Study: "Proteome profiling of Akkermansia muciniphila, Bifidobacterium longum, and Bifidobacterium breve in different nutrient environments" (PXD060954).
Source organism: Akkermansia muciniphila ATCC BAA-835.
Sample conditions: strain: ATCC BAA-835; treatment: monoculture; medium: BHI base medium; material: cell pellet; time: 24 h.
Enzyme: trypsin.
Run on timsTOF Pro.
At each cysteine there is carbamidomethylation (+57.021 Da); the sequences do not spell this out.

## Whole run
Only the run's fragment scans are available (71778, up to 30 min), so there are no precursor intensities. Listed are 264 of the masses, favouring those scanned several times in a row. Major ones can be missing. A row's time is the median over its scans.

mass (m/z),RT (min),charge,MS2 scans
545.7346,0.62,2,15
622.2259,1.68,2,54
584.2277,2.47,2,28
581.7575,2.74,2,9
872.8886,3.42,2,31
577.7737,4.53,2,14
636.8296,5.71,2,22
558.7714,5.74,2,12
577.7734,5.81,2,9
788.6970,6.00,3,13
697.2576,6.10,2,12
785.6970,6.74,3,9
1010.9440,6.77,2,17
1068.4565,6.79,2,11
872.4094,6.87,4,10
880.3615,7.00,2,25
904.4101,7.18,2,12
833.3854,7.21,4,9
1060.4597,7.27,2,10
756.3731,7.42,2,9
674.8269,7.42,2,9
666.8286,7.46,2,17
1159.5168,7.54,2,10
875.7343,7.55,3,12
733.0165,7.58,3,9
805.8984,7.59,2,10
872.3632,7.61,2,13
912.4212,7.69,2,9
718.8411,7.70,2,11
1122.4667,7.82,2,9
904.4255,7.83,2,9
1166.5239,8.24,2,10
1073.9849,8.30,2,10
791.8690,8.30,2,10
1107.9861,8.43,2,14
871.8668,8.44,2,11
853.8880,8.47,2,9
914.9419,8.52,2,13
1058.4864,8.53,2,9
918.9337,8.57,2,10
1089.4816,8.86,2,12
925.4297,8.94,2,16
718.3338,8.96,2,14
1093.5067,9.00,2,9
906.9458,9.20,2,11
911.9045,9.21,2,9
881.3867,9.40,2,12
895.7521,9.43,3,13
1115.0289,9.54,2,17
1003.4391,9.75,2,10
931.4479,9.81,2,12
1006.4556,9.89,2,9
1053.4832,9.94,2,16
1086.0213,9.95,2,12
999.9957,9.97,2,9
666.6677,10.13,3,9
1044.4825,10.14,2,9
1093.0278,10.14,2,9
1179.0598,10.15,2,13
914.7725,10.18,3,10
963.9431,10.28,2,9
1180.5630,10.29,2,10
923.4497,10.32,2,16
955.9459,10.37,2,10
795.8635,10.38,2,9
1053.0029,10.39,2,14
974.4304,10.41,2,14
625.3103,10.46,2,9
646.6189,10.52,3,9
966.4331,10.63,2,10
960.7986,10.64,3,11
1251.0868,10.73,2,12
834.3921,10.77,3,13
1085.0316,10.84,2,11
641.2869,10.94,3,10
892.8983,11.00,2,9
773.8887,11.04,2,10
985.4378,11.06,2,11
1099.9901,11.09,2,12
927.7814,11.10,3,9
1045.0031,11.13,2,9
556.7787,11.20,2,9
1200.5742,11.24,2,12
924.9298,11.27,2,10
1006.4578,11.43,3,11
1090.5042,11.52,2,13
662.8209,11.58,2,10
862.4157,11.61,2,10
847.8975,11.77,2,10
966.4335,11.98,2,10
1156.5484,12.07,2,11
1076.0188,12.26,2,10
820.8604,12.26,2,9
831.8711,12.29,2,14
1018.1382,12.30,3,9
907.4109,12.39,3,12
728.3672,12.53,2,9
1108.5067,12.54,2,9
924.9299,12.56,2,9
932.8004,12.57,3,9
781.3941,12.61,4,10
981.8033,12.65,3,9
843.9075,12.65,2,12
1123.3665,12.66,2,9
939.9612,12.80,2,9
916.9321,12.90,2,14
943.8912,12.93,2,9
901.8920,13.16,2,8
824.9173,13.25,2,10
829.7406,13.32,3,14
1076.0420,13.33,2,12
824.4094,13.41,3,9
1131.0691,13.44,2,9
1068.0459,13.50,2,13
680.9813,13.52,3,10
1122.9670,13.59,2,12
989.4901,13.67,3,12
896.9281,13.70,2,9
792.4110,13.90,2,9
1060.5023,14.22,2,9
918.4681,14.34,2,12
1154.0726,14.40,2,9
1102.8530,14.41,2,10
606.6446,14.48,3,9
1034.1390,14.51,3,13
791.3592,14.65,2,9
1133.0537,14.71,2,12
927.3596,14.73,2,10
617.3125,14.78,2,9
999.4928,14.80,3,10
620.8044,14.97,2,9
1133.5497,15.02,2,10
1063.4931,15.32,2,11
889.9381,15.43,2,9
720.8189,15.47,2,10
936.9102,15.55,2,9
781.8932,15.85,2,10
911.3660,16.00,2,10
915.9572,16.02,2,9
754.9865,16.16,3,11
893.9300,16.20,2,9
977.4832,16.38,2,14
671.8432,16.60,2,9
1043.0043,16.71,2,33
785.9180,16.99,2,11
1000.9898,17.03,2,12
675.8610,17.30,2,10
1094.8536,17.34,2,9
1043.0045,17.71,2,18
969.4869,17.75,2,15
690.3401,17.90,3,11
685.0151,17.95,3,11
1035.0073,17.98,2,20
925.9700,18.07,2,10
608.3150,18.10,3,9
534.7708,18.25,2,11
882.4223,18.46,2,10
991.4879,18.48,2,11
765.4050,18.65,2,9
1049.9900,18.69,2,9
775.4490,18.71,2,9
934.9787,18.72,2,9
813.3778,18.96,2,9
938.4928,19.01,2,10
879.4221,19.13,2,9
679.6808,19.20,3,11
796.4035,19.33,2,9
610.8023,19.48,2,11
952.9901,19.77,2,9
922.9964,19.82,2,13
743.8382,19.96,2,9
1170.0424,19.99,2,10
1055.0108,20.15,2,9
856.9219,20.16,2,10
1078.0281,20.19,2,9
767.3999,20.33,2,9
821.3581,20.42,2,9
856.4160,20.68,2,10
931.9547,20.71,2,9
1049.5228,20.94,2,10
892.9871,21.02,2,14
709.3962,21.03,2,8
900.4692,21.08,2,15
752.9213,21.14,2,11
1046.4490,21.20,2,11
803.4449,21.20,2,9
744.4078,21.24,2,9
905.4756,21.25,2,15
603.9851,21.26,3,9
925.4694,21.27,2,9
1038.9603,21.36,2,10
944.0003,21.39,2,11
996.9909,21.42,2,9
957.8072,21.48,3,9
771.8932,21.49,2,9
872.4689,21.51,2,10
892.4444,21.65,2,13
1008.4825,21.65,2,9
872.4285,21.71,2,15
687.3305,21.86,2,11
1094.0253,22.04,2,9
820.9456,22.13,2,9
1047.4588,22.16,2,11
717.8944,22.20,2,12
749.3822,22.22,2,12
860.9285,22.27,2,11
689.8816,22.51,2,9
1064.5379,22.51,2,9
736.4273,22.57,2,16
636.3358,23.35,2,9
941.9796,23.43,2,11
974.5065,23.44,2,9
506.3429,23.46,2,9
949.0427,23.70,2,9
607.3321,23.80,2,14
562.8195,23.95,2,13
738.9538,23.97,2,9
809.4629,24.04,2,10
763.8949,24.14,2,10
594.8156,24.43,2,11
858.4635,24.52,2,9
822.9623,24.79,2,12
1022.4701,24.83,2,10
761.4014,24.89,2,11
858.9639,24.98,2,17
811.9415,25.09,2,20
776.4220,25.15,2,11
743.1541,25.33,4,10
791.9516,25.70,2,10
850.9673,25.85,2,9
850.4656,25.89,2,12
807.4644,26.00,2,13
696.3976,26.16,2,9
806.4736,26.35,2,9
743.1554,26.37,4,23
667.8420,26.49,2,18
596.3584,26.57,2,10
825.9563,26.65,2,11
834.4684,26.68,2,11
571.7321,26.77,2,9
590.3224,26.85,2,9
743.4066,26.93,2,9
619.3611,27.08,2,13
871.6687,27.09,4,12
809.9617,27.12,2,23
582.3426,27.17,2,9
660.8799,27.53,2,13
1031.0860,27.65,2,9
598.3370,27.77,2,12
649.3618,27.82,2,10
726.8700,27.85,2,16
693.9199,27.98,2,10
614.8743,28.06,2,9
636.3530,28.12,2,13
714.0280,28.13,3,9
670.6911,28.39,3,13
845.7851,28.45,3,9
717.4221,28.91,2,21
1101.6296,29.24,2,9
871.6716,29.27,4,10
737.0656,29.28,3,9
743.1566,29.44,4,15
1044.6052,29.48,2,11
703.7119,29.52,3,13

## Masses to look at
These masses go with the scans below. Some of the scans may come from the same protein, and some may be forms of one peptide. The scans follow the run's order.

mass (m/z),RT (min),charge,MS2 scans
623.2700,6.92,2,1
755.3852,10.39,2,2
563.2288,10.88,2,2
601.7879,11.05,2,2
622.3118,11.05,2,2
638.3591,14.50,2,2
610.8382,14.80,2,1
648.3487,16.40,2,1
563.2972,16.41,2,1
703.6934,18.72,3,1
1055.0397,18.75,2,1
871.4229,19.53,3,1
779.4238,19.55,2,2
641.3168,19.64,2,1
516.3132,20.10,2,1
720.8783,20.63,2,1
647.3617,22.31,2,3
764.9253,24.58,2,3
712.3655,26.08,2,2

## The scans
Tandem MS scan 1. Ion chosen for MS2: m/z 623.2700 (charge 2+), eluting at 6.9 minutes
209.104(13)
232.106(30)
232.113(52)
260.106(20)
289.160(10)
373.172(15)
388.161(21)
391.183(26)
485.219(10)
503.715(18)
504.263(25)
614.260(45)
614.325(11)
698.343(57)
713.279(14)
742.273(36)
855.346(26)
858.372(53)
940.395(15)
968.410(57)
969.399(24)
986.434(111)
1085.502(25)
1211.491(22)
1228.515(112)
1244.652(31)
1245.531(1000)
Peptide call: CVQCGHLEDK, 0.99
From: Transcriptional repressor NrdR (nrdR, B2UQD6)
Explained peaks: 1245.531 (prec); 986.434 (y8); 968.410 (y8-18); 698.343 (y6); 858.372 (y7); 232.113 (a2); 614.260 (prec-18^2+); 742.273 (b6); 391.183 (y3); 855.346 (b7); 504.263 (y4); 1085.502 (y9); 969.399 (y8-17); 388.161 (b3); 260.106 (b2); 373.172 (y3-18)

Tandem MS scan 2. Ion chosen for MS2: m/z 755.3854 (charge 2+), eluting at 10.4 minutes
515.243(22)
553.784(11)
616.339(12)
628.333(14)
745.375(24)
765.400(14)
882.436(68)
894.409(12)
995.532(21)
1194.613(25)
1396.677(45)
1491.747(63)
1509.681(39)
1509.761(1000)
Peptide call: LSDAQIHEQEAIR, 0.99
From: Glycosyltransferase RgtA/B/C/D-like domain-containing protein (Amuc_0313, B2UMU9)
Explained peaks: 1509.761 (prec); 882.436 (y7); 1396.677 (y12); 1194.613 (y10); 745.375 (y6); 515.243 (b5); 995.532 (y8); 765.400 (b7); 628.333 (b6); 616.339 (y5); 553.784 (y9-17^2+)

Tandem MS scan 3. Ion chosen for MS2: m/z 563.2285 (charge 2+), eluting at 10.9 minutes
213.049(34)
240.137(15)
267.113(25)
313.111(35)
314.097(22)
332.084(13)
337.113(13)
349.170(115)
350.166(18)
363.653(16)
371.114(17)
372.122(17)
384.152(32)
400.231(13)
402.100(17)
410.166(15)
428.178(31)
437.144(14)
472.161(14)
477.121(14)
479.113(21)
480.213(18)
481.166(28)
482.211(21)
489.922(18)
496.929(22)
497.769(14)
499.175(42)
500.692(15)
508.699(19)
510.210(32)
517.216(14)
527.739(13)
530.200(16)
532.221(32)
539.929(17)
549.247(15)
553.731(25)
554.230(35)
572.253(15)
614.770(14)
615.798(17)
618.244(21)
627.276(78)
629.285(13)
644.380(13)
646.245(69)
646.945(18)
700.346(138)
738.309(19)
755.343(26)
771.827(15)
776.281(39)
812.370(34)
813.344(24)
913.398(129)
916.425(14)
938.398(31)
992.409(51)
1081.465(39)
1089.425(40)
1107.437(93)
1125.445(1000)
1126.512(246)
Peptide call: not identified

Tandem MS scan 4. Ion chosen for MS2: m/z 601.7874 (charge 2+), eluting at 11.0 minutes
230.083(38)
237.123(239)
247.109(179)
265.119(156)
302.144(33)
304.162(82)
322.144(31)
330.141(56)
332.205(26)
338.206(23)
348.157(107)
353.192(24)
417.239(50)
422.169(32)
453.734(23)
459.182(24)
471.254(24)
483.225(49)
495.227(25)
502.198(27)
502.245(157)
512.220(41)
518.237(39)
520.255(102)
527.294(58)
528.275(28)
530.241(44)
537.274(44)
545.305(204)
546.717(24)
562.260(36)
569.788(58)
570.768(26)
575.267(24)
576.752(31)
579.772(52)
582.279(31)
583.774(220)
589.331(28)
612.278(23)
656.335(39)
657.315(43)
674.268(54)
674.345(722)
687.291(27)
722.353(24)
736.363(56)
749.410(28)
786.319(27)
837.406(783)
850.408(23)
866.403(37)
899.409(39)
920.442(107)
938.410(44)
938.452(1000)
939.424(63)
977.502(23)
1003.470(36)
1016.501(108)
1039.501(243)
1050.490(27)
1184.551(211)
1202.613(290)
Peptide call: YTTYEQIER, 0.99
From: Transcriptional repressor NrdR (nrdR, B2UQD6)
Explained peaks: 938.452 (y7); 837.406 (y6); 674.345 (y5); 1039.501 (y8); 237.123 (a2); 545.305 (y4); 247.109 (b2-18); 265.119 (b2); 920.442 (y7-18); 348.157 (b3-18); 520.255 (y8^2+); 304.162 (y2); 527.294 (y4-18); 417.239 (y3); 657.315 (y5-17); 656.335 (y5-18); 899.409 (b7); 528.275 (y4-17); 786.319 (b6)

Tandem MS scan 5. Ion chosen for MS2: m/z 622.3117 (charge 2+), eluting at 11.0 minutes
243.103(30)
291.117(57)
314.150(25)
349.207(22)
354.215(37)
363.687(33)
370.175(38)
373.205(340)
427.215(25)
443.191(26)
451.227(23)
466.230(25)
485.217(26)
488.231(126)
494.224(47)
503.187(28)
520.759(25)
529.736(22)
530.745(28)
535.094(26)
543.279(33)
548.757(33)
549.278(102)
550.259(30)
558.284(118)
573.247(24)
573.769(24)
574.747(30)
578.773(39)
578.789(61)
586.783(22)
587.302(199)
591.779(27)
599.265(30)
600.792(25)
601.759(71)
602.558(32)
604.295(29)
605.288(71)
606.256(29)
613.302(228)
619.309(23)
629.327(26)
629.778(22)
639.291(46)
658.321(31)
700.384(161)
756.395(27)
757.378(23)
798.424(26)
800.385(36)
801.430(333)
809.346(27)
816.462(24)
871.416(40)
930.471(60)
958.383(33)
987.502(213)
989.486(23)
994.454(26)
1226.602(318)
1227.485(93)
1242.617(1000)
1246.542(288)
Peptide call: AGQGETLVDPEK, 0.99
From: Glycosyltransferase RgtA/B/C/D-like domain-containing protein (Amuc_0313, B2UMU9)
Explained peaks: 373.205 (y3); 801.430 (y7); 613.302 (prec-18^2+); 987.502 (y9); 587.302 (y5); 700.384 (y6); 488.231 (y4); 558.284 (y10^2+); 549.278 (y10-18^2+); 930.471 (y8); 871.416 (b9); 756.395 (b8); 443.191 (b5); 314.150 (b4); 586.783 (y11^2+)

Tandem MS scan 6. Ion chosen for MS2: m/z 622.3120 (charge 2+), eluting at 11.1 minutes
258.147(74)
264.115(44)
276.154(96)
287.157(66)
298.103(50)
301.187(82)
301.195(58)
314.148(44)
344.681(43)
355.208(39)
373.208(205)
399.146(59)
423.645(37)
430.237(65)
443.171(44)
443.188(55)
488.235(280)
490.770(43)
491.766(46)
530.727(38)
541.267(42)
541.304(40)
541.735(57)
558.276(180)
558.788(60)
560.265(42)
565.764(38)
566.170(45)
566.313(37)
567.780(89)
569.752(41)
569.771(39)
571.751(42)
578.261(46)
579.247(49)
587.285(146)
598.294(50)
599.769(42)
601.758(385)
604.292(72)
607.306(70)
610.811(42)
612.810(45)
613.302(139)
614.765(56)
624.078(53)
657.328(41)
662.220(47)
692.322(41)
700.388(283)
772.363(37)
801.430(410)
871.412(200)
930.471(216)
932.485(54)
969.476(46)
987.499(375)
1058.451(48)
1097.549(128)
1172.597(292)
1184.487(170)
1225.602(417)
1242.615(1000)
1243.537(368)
Same precursor as scan 5 and at about the same time. Recurring here: scan 5's b9, y3, y4, y6, y7, y8, y9 and y10^2+.
Peptide call: AGQGETLVDPEK, 0.99
From: Glycosyltransferase RgtA/B/C/D-like domain-containing protein (Amuc_0313, B2UMU9)
Explained peaks: 801.430 (y7); 987.499 (y9); 1172.597 (y11); 700.388 (y6); 488.235 (y4); 930.471 (y8); 373.208 (y3); 871.412 (b9); 558.276 (y10^2+); 613.302 (prec-18^2+); 1097.549 (y10-18); 276.154 (y2); 258.147 (y2-18); 443.188 (b5); 969.476 (y9-18); 314.148 (b4); 657.328 (b7)

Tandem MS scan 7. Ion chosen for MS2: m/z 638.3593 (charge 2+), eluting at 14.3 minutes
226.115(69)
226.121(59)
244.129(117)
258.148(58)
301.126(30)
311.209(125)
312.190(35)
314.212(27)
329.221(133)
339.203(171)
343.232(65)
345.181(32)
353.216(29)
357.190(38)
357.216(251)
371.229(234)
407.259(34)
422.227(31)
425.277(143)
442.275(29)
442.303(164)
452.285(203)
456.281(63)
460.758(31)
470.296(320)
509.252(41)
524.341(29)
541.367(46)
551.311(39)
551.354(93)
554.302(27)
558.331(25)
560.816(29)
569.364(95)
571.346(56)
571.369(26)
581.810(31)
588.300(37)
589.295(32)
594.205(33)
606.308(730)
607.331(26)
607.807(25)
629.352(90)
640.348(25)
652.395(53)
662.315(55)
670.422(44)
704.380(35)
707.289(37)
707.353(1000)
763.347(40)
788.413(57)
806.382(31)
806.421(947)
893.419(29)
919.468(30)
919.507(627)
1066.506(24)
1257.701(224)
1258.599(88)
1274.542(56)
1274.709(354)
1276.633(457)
Peptide call: VGSILVTPSSTSK, 0.99
From: Glycosyltransferase RgtA/B/C/D-like domain-containing protein (Amuc_0313, B2UMU9)
Explained peaks: 707.353 (y7); 806.421 (y8); 606.308 (y6); 919.507 (y9); 470.296 (b5); 357.216 (b4); 371.229 (int GSIL); 452.285 (b5-18); 339.203 (b4-18); 442.303 (a5); 244.129 (b3); 569.364 (b6); 551.354 (b6-18); 629.352 (prec-18^2+); 226.121 (b3-18); 788.413 (y8-18); 652.395 (b7-18); 541.367 (a6); 670.422 (b7); 509.252 (y5); 551.311 (y11-18^2+); 588.300 (y6-18); 345.181 (y7-18^2+); 422.227 (y4)

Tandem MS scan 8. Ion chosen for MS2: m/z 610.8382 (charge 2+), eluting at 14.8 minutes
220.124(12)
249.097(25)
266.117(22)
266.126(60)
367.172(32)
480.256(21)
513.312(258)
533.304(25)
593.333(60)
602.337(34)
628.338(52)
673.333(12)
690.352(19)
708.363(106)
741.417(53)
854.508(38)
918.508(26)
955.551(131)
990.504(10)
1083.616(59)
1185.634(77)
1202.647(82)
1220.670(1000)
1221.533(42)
Peptide call: HQTLIDPLQR, 0.99
From: Transcriptional repressor NrdR (nrdR, B2UQD6)
Explained peaks: 1220.670 (prec); 513.312 (y4); 955.551 (y8); 708.363 (b6); 593.333 (b5); 266.126 (b2); 1083.616 (y9); 741.417 (y6); 628.338 (y5); 854.508 (y7); 602.337 (prec-17^2+); 367.172 (b3); 918.508 (b8); 249.097 (b2-17); 533.304 (y9-18^2+); 480.256 (b4); 690.352 (b6-18)

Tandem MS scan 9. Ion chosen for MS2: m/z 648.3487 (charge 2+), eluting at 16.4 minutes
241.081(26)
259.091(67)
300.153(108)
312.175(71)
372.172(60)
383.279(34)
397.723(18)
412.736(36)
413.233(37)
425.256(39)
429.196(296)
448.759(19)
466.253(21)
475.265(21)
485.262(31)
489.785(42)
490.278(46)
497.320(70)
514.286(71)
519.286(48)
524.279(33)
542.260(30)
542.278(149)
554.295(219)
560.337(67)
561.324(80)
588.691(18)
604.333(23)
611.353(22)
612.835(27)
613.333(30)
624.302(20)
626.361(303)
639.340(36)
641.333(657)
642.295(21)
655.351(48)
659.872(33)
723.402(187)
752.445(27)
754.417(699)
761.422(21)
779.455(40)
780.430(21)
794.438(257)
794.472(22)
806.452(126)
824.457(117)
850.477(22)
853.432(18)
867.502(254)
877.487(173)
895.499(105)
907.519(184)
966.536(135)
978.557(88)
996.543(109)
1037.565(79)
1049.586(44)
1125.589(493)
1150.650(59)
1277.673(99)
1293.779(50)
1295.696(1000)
Peptide call: AVEEIISELHR, 0.99
From: Transcriptional repressor NrdR (nrdR, B2UQD6)
Explained peaks: 1295.696 (prec); 754.417 (y6); 641.333 (y5); 1125.589 (y9); 429.196 (b4); 867.502 (y7); 554.295 (y4); 542.278 (b5); 996.543 (y8); 300.153 (b3); 312.175 (y2); 514.286 (a5); 259.091 (int EE); 372.172 (int EEI); 425.256 (y3); 639.340 (prec-18^2+); 524.279 (b5-18); 485.262 (int EEII); 613.333 (y10^2+ iso1); 612.835 (y10^2+); 241.081 (int EE-18); 850.477 (y7-17); 624.302 (y5-17); 853.432 (b8-18)

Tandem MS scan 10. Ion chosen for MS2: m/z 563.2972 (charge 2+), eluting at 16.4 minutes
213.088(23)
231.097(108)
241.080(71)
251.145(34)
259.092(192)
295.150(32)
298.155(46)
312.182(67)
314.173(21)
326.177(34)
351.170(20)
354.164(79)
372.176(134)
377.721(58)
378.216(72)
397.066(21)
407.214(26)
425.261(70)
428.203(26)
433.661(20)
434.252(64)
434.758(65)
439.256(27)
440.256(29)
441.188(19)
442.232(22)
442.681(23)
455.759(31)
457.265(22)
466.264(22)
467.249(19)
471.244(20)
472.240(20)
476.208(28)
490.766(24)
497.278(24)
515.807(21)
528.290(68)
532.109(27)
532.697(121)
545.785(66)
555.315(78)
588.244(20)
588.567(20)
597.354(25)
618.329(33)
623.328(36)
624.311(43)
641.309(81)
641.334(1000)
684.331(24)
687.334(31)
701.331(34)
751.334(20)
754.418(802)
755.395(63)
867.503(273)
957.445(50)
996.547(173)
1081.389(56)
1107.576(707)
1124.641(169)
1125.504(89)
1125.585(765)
Relative to scan 9, the neutral mass is about 170.10 Da lighter. Shared peaks include that scan's y2, y3, y5, y6, y7 and y8. Shifted by that mass: that scan's b4 to 259.092 (b2 here), b5 to 372.176 (b3 here).
Peptide call: EEIISELHR, 0.99
From: Transcriptional repressor NrdR (nrdR, B2UQD6)
Explained peaks: 641.334 (y5); 754.418 (y6); 1125.585 (prec); 867.503 (y7); 259.092 (b2); 996.547 (y8); 372.176 (b3); 231.097 (a2); 354.164 (b3-18); 241.080 (b2-18); 425.261 (y3); 312.182 (y2); 434.758 (y7^2+ iso1); 434.252 (y7^2+); 624.311 (y5-17); 623.328 (y5-18); 701.331 (b6); 295.150 (y2-17); 467.249 (b4-18)

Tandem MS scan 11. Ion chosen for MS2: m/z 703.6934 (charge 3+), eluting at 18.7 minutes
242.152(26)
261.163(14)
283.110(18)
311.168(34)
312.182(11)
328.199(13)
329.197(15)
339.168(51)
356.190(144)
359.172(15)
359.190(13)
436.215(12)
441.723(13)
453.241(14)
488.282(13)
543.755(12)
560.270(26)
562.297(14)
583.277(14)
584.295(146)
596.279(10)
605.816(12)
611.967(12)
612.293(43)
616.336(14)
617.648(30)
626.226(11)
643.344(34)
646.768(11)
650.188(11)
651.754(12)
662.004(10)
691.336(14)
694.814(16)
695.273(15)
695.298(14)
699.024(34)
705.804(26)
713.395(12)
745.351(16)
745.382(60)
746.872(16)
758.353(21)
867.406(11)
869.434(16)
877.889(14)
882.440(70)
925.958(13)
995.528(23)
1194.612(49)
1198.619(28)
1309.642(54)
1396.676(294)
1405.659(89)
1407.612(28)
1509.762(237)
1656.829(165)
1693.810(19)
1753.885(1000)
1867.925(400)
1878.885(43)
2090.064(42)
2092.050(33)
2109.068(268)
Against scan 2, the neutral mass is about 599.30 Da heavier. Shared peaks include scan 2's y5, y6, y7, y8, y10 and y12.
Peptide call: AGLNPFLSDAQIHEQEAIR, 0.99
From: Glycosyltransferase RgtA/B/C/D-like domain-containing protein (Amuc_0313, B2UMU9)
Explained peaks: 1753.885 (y15); 1867.925 (y16); 1396.676 (y12); 2109.068 (prec); 1509.762 (y13); 1656.829 (y14); 356.190 (b4); 882.440 (y7); 745.382 (y6); 1309.642 (y11); 339.168 (b4-17); 1194.612 (y10); 242.152 (b3); 560.270 (int PFLSD); 995.528 (y8); 746.872 (y13-17^2+); 359.172 (int NPF); 453.241 (b5); 562.297 (y9^2+); 616.336 (y5); 925.958 (y16-17^2+); 488.282 (y4); 441.723 (y7^2+); 328.199 (a4); 436.215 (b5-17); 713.395 (b7); 867.406 (b16-17^2+)

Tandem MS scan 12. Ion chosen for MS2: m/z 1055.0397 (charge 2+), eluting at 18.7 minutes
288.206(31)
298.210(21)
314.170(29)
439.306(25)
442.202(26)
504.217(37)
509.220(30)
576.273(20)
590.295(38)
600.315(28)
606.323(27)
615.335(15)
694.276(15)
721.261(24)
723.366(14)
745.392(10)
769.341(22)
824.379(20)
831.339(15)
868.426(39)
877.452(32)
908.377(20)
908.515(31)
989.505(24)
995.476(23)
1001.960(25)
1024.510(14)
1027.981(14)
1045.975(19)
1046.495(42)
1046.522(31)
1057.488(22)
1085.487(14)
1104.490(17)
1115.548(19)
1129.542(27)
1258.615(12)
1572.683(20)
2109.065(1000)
Peptide call: AGLNPFLSDAQIHEQEAIR, 0.60
From: Glycosyltransferase RgtA/B/C/D-like domain-containing protein (Amuc_0313, B2UMU9), if the peptide is right
Explained peaks: 2109.065 (prec); 868.426 (y15-18^2+); 877.452 (y15^2+); 288.206 (y2); 1046.522 (prec-17^2+); 600.315 (b6); 745.392 (y6)

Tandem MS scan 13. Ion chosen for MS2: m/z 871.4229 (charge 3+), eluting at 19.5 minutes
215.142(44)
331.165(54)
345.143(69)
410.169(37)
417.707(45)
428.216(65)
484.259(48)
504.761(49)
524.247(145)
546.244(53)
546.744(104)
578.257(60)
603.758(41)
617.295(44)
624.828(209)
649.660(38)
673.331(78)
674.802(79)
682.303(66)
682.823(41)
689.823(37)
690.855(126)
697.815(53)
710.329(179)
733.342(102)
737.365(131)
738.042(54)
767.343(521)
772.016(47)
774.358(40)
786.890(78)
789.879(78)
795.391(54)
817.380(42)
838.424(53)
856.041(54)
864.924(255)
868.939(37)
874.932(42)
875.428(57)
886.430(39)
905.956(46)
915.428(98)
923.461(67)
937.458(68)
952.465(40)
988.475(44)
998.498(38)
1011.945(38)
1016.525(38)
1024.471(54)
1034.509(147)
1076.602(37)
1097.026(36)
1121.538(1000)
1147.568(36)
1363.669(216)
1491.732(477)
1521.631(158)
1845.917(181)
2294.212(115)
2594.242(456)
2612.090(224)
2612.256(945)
Peptide call: TQTAEKDFILTDQPSAVGWYADR, 0.99
From: Glycosyltransferase RgtA/B/C/D-like domain-containing protein (Amuc_0313, B2UMU9)
Explained peaks: 1121.538 (y10); 2612.256 (prec); 767.343 (y6); 1491.732 (b13); 864.924 (b16-18^2+); 1363.669 (b12); 624.828 (b11^2+); 1845.917 (b17); 710.329 (y5); 1034.509 (b9); 524.247 (y4); 737.365 (b13-18^2+); 733.342 (y13^2+); 673.331 (b12-18^2+); 789.879 (y14^2+); 345.143 (int TDQ); 937.458 (y8); 923.461 (b17^2+); 331.165 (b3); 1024.471 (y9); 838.424 (b15^2+); 682.823 (y12^2+); 774.358 (b7); 1016.525 (b9-18); 1097.026 (y19-18^2+)

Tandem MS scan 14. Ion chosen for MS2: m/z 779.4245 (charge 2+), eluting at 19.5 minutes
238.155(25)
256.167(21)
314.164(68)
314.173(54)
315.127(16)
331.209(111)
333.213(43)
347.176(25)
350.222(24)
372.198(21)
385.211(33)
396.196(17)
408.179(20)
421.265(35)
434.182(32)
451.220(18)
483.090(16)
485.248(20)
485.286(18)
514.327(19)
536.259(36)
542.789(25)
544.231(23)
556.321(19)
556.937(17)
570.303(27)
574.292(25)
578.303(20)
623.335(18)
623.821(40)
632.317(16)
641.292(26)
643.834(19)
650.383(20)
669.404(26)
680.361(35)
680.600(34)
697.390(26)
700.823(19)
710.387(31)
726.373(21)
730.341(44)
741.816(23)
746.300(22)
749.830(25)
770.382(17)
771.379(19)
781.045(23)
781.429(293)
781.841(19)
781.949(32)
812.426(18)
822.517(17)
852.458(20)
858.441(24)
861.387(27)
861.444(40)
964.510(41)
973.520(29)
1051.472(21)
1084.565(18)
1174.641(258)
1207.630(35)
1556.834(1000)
Peptide call: unidentified
Part of the spectrum fits: EALAPLNAEVAYAVK/2 at m/z 779.93, with 314.173 (b3); 385.211 (b4); 650.383 (y6); 964.510 (y9); 1174.641 (y11)

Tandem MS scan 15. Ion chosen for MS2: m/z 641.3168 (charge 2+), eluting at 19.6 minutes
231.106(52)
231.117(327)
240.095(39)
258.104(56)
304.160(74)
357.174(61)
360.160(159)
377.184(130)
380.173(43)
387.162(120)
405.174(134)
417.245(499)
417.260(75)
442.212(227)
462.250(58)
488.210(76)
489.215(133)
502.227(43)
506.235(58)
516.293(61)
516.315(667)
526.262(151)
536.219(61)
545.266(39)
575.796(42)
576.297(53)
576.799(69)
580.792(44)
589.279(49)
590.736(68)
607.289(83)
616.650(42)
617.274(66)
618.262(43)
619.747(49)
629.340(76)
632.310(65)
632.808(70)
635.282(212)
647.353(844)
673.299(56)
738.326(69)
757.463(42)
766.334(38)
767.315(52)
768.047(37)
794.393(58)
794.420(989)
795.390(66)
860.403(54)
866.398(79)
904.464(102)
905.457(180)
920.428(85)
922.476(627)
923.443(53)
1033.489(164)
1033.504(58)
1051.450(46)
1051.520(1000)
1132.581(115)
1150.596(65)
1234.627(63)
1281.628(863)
Peptide call: MVEQFMVLER, 0.99
From: Glycosyltransferase RgtA/B/C/D-like domain-containing protein (Amuc_0313, B2UMU9)
Explained peaks: 1051.520 (y8); 794.420 (y6); 1281.628 (prec); 647.353 (y5); 516.315 (y4); 922.476 (y7); 417.245 (y3); 231.117 (b2); 635.282 (b5); 905.457 (y7-17); 360.160 (b3); 526.262 (y8^2+); 405.174 (int EQF); 387.162 (int EQF-18); 1132.581 (y9-18); 904.464 (y7-18); 607.289 (a5); 488.210 (b4); 629.340 (y5-18); 304.160 (y2); 632.808 (prec-17^2+); 576.799 (y9^2+ iso2); 738.326 (a6); 617.274 (b5-18); 632.310 (prec-18^2+); 1150.596 (y9); 357.174 (int VEQ); 536.219 (int EQFM); 1033.504 (y8-18); 576.297 (y9^2+ iso1); 618.262 (b5-17); 575.796 (y9^2+); 766.334 (b6)

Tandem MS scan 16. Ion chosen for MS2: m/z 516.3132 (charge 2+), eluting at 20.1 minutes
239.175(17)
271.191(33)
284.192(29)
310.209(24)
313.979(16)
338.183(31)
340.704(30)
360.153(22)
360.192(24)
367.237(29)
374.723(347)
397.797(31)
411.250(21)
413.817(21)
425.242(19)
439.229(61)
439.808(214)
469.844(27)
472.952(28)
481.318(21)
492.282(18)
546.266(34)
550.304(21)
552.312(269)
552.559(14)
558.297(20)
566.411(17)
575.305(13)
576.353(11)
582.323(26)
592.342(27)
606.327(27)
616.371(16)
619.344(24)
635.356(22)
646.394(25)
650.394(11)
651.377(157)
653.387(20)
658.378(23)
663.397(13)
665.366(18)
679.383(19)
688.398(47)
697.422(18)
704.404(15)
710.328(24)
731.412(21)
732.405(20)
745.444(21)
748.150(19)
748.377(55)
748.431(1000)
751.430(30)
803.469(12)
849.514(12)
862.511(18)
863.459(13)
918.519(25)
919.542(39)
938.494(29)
Peptide call: LGIPVITYR, 0.98
From: DegT/DnrJ/EryC1/StrS aminotransferase family protein (Amuc_1173, B2URB3)
Explained peaks: 748.431 (y6); 374.723 (y6^2+); 552.312 (y4); 651.377 (y5); 439.229 (y3); 338.183 (y2); 284.192 (b3); 310.209 (int IPV); 731.412 (y6-17)

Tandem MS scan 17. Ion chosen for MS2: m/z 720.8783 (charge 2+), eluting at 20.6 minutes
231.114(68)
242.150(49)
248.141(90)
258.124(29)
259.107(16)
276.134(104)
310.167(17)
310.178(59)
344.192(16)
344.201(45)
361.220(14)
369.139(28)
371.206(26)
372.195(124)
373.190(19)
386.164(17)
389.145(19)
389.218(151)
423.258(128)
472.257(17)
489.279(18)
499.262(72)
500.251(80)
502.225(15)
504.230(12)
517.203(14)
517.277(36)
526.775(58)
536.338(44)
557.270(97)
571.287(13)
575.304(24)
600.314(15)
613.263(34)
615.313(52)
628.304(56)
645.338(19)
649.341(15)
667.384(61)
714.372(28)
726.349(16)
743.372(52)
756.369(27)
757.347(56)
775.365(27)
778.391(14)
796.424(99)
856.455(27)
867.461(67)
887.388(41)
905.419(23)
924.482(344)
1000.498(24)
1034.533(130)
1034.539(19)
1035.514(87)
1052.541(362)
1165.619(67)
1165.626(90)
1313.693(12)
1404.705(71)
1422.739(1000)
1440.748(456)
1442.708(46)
Peptide call: QFIQGAEMILYK, 0.99
From: Glycosyltransferase RgtA/B/C/D-like domain-containing protein (Amuc_0313, B2UMU9)
Explained peaks: 1440.748 (prec); 1052.541 (y9); 924.482 (y8); 389.218 (b3); 1034.533 (y9-18); 423.258 (y3); 372.195 (b3-17); 276.134 (b2); 796.424 (y6); 557.270 (b5-17); 1165.626 (y10); 248.141 (a2); 1035.514 (y9-17); 500.251 (b4-17); 499.262 (b4-18); 867.461 (y7); 667.384 (y5); 310.178 (y2); 526.775 (y9^2+); 628.304 (b6-17); 757.347 (b7-17); 242.150 (int IQ); 536.338 (y4); 517.277 (b4); 258.124 (b2-18); 756.369 (b7-18); 371.206 (b3-18); 1000.498 (b9-18); 905.419 (b8); 389.145 (int GAEM); 645.338 (b6); 489.279 (a4); 386.164 (int QGAE); 259.107 (b2-17); 361.220 (a3)

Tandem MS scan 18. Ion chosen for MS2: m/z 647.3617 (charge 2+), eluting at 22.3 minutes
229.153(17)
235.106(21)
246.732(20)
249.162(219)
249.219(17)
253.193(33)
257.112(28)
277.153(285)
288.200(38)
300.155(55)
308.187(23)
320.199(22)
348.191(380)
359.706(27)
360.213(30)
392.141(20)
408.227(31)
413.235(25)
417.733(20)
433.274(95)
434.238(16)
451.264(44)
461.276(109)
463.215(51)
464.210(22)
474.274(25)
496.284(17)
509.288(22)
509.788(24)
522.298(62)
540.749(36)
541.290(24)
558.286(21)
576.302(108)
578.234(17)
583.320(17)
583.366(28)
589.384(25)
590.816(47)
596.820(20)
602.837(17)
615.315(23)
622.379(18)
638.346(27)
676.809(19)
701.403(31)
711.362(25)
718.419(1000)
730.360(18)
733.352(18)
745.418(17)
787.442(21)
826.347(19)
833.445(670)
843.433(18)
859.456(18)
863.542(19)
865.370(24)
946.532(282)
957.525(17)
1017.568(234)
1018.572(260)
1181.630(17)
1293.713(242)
Peptide call: LYAIDPVAYIR, 0.99
From: Transcriptional repressor NrdR (nrdR, B2UQD6)
Explained peaks: 718.419 (y6); 833.445 (y7); 348.191 (b3); 277.153 (b2); 946.532 (y8); 1018.572 (y9 iso1); 1293.713 (prec); 1017.568 (y9); 249.162 (a2); 461.276 (b4); 576.302 (b5); 522.298 (y4); 300.155 (int AID); 463.215 (int YAID); 590.816 (y10^2+); 451.264 (y3); 288.200 (y2); 408.227 (y7-18^2+); 701.403 (y6-17); 638.346 (prec-18^2+); 509.788 (y9^2+ iso1); 509.288 (y9^2+); 320.199 (a3); 235.106 (int YA); 558.286 (b5-18); 434.238 (y3-17)

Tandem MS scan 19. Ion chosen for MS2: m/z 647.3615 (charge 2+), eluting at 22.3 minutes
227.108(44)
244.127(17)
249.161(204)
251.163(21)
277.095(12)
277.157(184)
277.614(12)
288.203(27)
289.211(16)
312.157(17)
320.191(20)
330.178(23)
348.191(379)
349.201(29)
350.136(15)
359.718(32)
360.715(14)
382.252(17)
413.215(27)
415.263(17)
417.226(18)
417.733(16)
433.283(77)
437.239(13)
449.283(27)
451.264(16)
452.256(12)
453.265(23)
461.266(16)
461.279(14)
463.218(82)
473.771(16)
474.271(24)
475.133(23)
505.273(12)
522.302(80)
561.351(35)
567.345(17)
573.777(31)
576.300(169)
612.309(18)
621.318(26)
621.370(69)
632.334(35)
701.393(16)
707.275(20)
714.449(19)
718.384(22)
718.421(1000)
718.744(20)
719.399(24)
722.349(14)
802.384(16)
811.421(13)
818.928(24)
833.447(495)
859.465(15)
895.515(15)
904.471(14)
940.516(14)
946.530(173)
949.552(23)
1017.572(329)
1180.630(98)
The same precursor as scan 18 and at about the same time. Recurring here: that scan's b5, y2, y3, y4, y6, y7, y8 and y9.
Peptide call: LYAIDPVAYIR, 0.99
From: Transcriptional repressor NrdR (nrdR, B2UQD6)
Explained peaks: 718.421 (y6); 833.447 (y7); 348.191 (b3); 1017.572 (y9); 249.161 (a2); 277.157 (b2); 946.530 (y8); 576.300 (b5); 1180.630 (y10); 463.218 (int YAID); 522.302 (y4); 433.283 (a4); 621.370 (y5); 359.718 (y6^2+); 288.203 (y2); 330.178 (b3-18); 320.191 (a3); 417.226 (y7^2+); 312.157 (int DPV); 701.393 (y6-17); 473.771 (y8^2+); 451.264 (y3); 461.279 (b4); 505.273 (y4-17)

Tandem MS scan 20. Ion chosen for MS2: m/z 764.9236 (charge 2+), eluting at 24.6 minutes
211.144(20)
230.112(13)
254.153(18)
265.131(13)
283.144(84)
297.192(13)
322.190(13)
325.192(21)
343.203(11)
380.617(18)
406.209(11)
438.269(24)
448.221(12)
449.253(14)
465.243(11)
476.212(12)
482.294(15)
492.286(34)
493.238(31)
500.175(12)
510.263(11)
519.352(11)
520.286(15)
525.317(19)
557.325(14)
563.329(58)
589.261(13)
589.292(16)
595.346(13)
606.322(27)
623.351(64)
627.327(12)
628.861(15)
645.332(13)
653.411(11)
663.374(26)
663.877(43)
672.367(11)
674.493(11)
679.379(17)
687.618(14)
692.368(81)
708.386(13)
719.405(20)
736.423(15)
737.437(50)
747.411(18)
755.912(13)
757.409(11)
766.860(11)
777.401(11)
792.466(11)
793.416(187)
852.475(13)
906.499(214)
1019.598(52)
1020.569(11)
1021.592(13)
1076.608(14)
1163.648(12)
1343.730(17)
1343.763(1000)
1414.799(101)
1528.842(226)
Peptide call: NAPLNILTEAAVFR, 0.99
From: Glycosyltransferase RgtA/B/C/D-like domain-containing protein (Amuc_0313, B2UMU9)
Explained peaks: 1343.763 (y12); 1528.842 (prec); 906.499 (y8); 793.416 (y7); 1414.799 (y13); 283.144 (b3); 692.368 (y6); 623.351 (b6); 563.329 (y5); 1019.598 (y9); 663.877 (y12-17^2+); 492.286 (y4); 493.238 (b5-17); 606.322 (b6-17); 663.374 (y12-18^2+); 438.269 (int PLNI); 719.405 (b7-17); 211.144 (int PL); 736.423 (b7); 322.190 (y2); 755.912 (prec-18^2+); 265.131 (b3-18); 510.263 (b5)

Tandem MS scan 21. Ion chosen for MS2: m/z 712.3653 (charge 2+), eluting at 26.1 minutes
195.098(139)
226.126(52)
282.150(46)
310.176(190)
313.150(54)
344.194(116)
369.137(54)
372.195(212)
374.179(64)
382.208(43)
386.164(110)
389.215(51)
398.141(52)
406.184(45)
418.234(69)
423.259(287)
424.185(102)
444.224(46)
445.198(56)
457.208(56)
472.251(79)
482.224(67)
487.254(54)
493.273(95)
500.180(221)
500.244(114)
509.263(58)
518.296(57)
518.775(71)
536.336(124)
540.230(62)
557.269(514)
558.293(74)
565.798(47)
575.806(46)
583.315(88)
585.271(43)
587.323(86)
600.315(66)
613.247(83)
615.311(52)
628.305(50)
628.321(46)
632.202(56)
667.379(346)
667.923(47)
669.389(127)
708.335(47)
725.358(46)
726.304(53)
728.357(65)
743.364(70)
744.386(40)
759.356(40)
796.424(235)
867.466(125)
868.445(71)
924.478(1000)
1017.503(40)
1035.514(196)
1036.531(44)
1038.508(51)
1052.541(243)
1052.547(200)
Compared with scan 17, this peptide measures about 17.03 Da lighter. Shared peaks include that scan's y2, y3, y4, y5, y6, y7, y8 and y9. Moved by the same mass: scan 17's b3 to 372.195, b4 to 500.244, b6 to 628.305.
Peptide call: [-17.0265]-QFIQGAEMILYK, 0.99
From: Glycosyltransferase RgtA/B/C/D-like domain-containing protein (Amuc_0313, B2UMU9)
Explained peaks: 924.478 (y8); 557.269 (b5); 667.379 (y5); 423.259 (y3); 796.424 (y6); 372.195 (b3); 1052.547 (y9); 1035.514 (y9-17); 310.176 (y2); 867.466 (y7); 536.336 (y4); 344.194 (a3); 500.244 (b4); 386.164 (int QGAE); 583.315 (y10^2+); 472.251 (a4); 600.315 (a6); 487.254 (int EMIL); 389.215 (int FIQ); 628.305 (b6)

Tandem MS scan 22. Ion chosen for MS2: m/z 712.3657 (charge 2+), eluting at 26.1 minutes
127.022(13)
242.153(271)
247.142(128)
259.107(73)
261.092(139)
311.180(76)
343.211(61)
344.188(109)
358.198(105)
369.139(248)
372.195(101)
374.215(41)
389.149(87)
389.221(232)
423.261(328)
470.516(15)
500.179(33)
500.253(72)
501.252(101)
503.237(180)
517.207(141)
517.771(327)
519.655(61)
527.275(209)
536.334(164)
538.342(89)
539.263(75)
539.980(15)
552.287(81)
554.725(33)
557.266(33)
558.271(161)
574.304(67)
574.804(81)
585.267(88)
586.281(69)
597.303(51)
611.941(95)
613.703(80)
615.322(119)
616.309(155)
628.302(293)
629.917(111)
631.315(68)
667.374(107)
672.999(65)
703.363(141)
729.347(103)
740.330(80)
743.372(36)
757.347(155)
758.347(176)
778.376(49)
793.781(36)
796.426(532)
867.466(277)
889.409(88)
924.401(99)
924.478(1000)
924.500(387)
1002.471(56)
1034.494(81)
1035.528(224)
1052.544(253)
The same precursor as scan 21 and at about the same time. The peaks in common include scan 21's b6, y3, y4, y5, y6, y7, y8 and y9.
Peptide call: [-17.0265]-QFIQGAEMILYK, 0.99
From: Glycosyltransferase RgtA/B/C/D-like domain-containing protein (Amuc_0313, B2UMU9)
Explained peaks: 924.478 (y8); 796.426 (y6); 423.261 (y3); 517.771 (y9-18^2+); 628.302 (b6); 867.466 (y7); 1052.544 (y9); 389.221 (int FIQ); 1035.528 (y9-17); 536.334 (y4); 757.347 (b7); 703.363 (prec-18^2+); 261.092 (int EM); 667.374 (y5); 372.195 (b3); 389.149 (int GAEM); 574.804 (y10-17^2+); 740.330 (b7-17); 539.263 (b5-18); 259.107 (b2); 500.253 (b4); 574.304 (y10-18^2+); 557.266 (b5)

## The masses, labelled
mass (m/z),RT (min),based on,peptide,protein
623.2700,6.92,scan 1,CVQCGHLEDK,nrdR
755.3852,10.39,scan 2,LSDAQIHEQEAIR,Glycosyltransferase RgtA/B/C/D-like domain-containing protein (B2UMU9)
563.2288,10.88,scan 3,unlabelled,-
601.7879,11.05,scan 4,YTTYEQIER,nrdR
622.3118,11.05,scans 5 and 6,AGQGETLVDPEK,Glycosyltransferase RgtA/B/C/D-like domain-containing protein (B2UMU9)
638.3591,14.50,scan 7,VGSILVTPSSTSK,Glycosyltransferase RgtA/B/C/D-like domain-containing protein (B2UMU9)
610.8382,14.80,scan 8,HQTLIDPLQR,nrdR
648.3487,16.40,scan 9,AVEEIISELHR,nrdR
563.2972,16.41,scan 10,EEIISELHR,nrdR
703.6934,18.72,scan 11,AGLNPFLSDAQIHEQEAIR,Glycosyltransferase RgtA/B/C/D-like domain-containing protein (B2UMU9)
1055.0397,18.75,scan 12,AGLNPFLSDAQIHEQEAIR (uncertain),"Glycosyltransferase RgtA/B/C/D-like domain-containing protein (B2UMU9), if the peptide is right"
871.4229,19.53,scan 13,TQTAEKDFILTDQPSAVGWYADR,Glycosyltransferase RgtA/B/C/D-like domain-containing protein (B2UMU9)
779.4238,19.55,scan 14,unlabelled,-
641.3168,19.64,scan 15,MVEQFMVLER,Glycosyltransferase RgtA/B/C/D-like domain-containing protein (B2UMU9)
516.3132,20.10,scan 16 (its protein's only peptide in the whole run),LGIPVITYR,DegT/DnrJ/EryC1/StrS aminotransferase family protein (B2URB3) (rests on one peptide)
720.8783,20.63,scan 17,QFIQGAEMILYK,Glycosyltransferase RgtA/B/C/D-like domain-containing protein (B2UMU9)
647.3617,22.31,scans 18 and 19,LYAIDPVAYIR,nrdR
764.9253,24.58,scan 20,NAPLNILTEAAVFR,Glycosyltransferase RgtA/B/C/D-like domain-containing protein (B2UMU9)
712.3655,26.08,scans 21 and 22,[-17.0265]-QFIQGAEMILYK,Glycosyltransferase RgtA/B/C/D-like domain-containing protein (B2UMU9)

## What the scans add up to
- Scans 1, 4, 8, 9, 10, 18 and 19: 6 peptides of Transcriptional repressor NrdR (nrdR, B2UQD6). These scans cover residues 3-12, 38-46, 87-97, 116-126 and 149-158 of its 163 residues.
- Scans 2, 5, 6, 7, 11, 13, 15, 17, 20, 21 and 22: 8 peptides of Glycosyltransferase RgtA/B/C/D-like domain-containing protein (Amuc_0313, B2UMU9). These scans cover residues 72-102, 113-126, 490-512, 520-529, 538-550 and 605-616 of its 625 residues. Scan 12 may belong here too.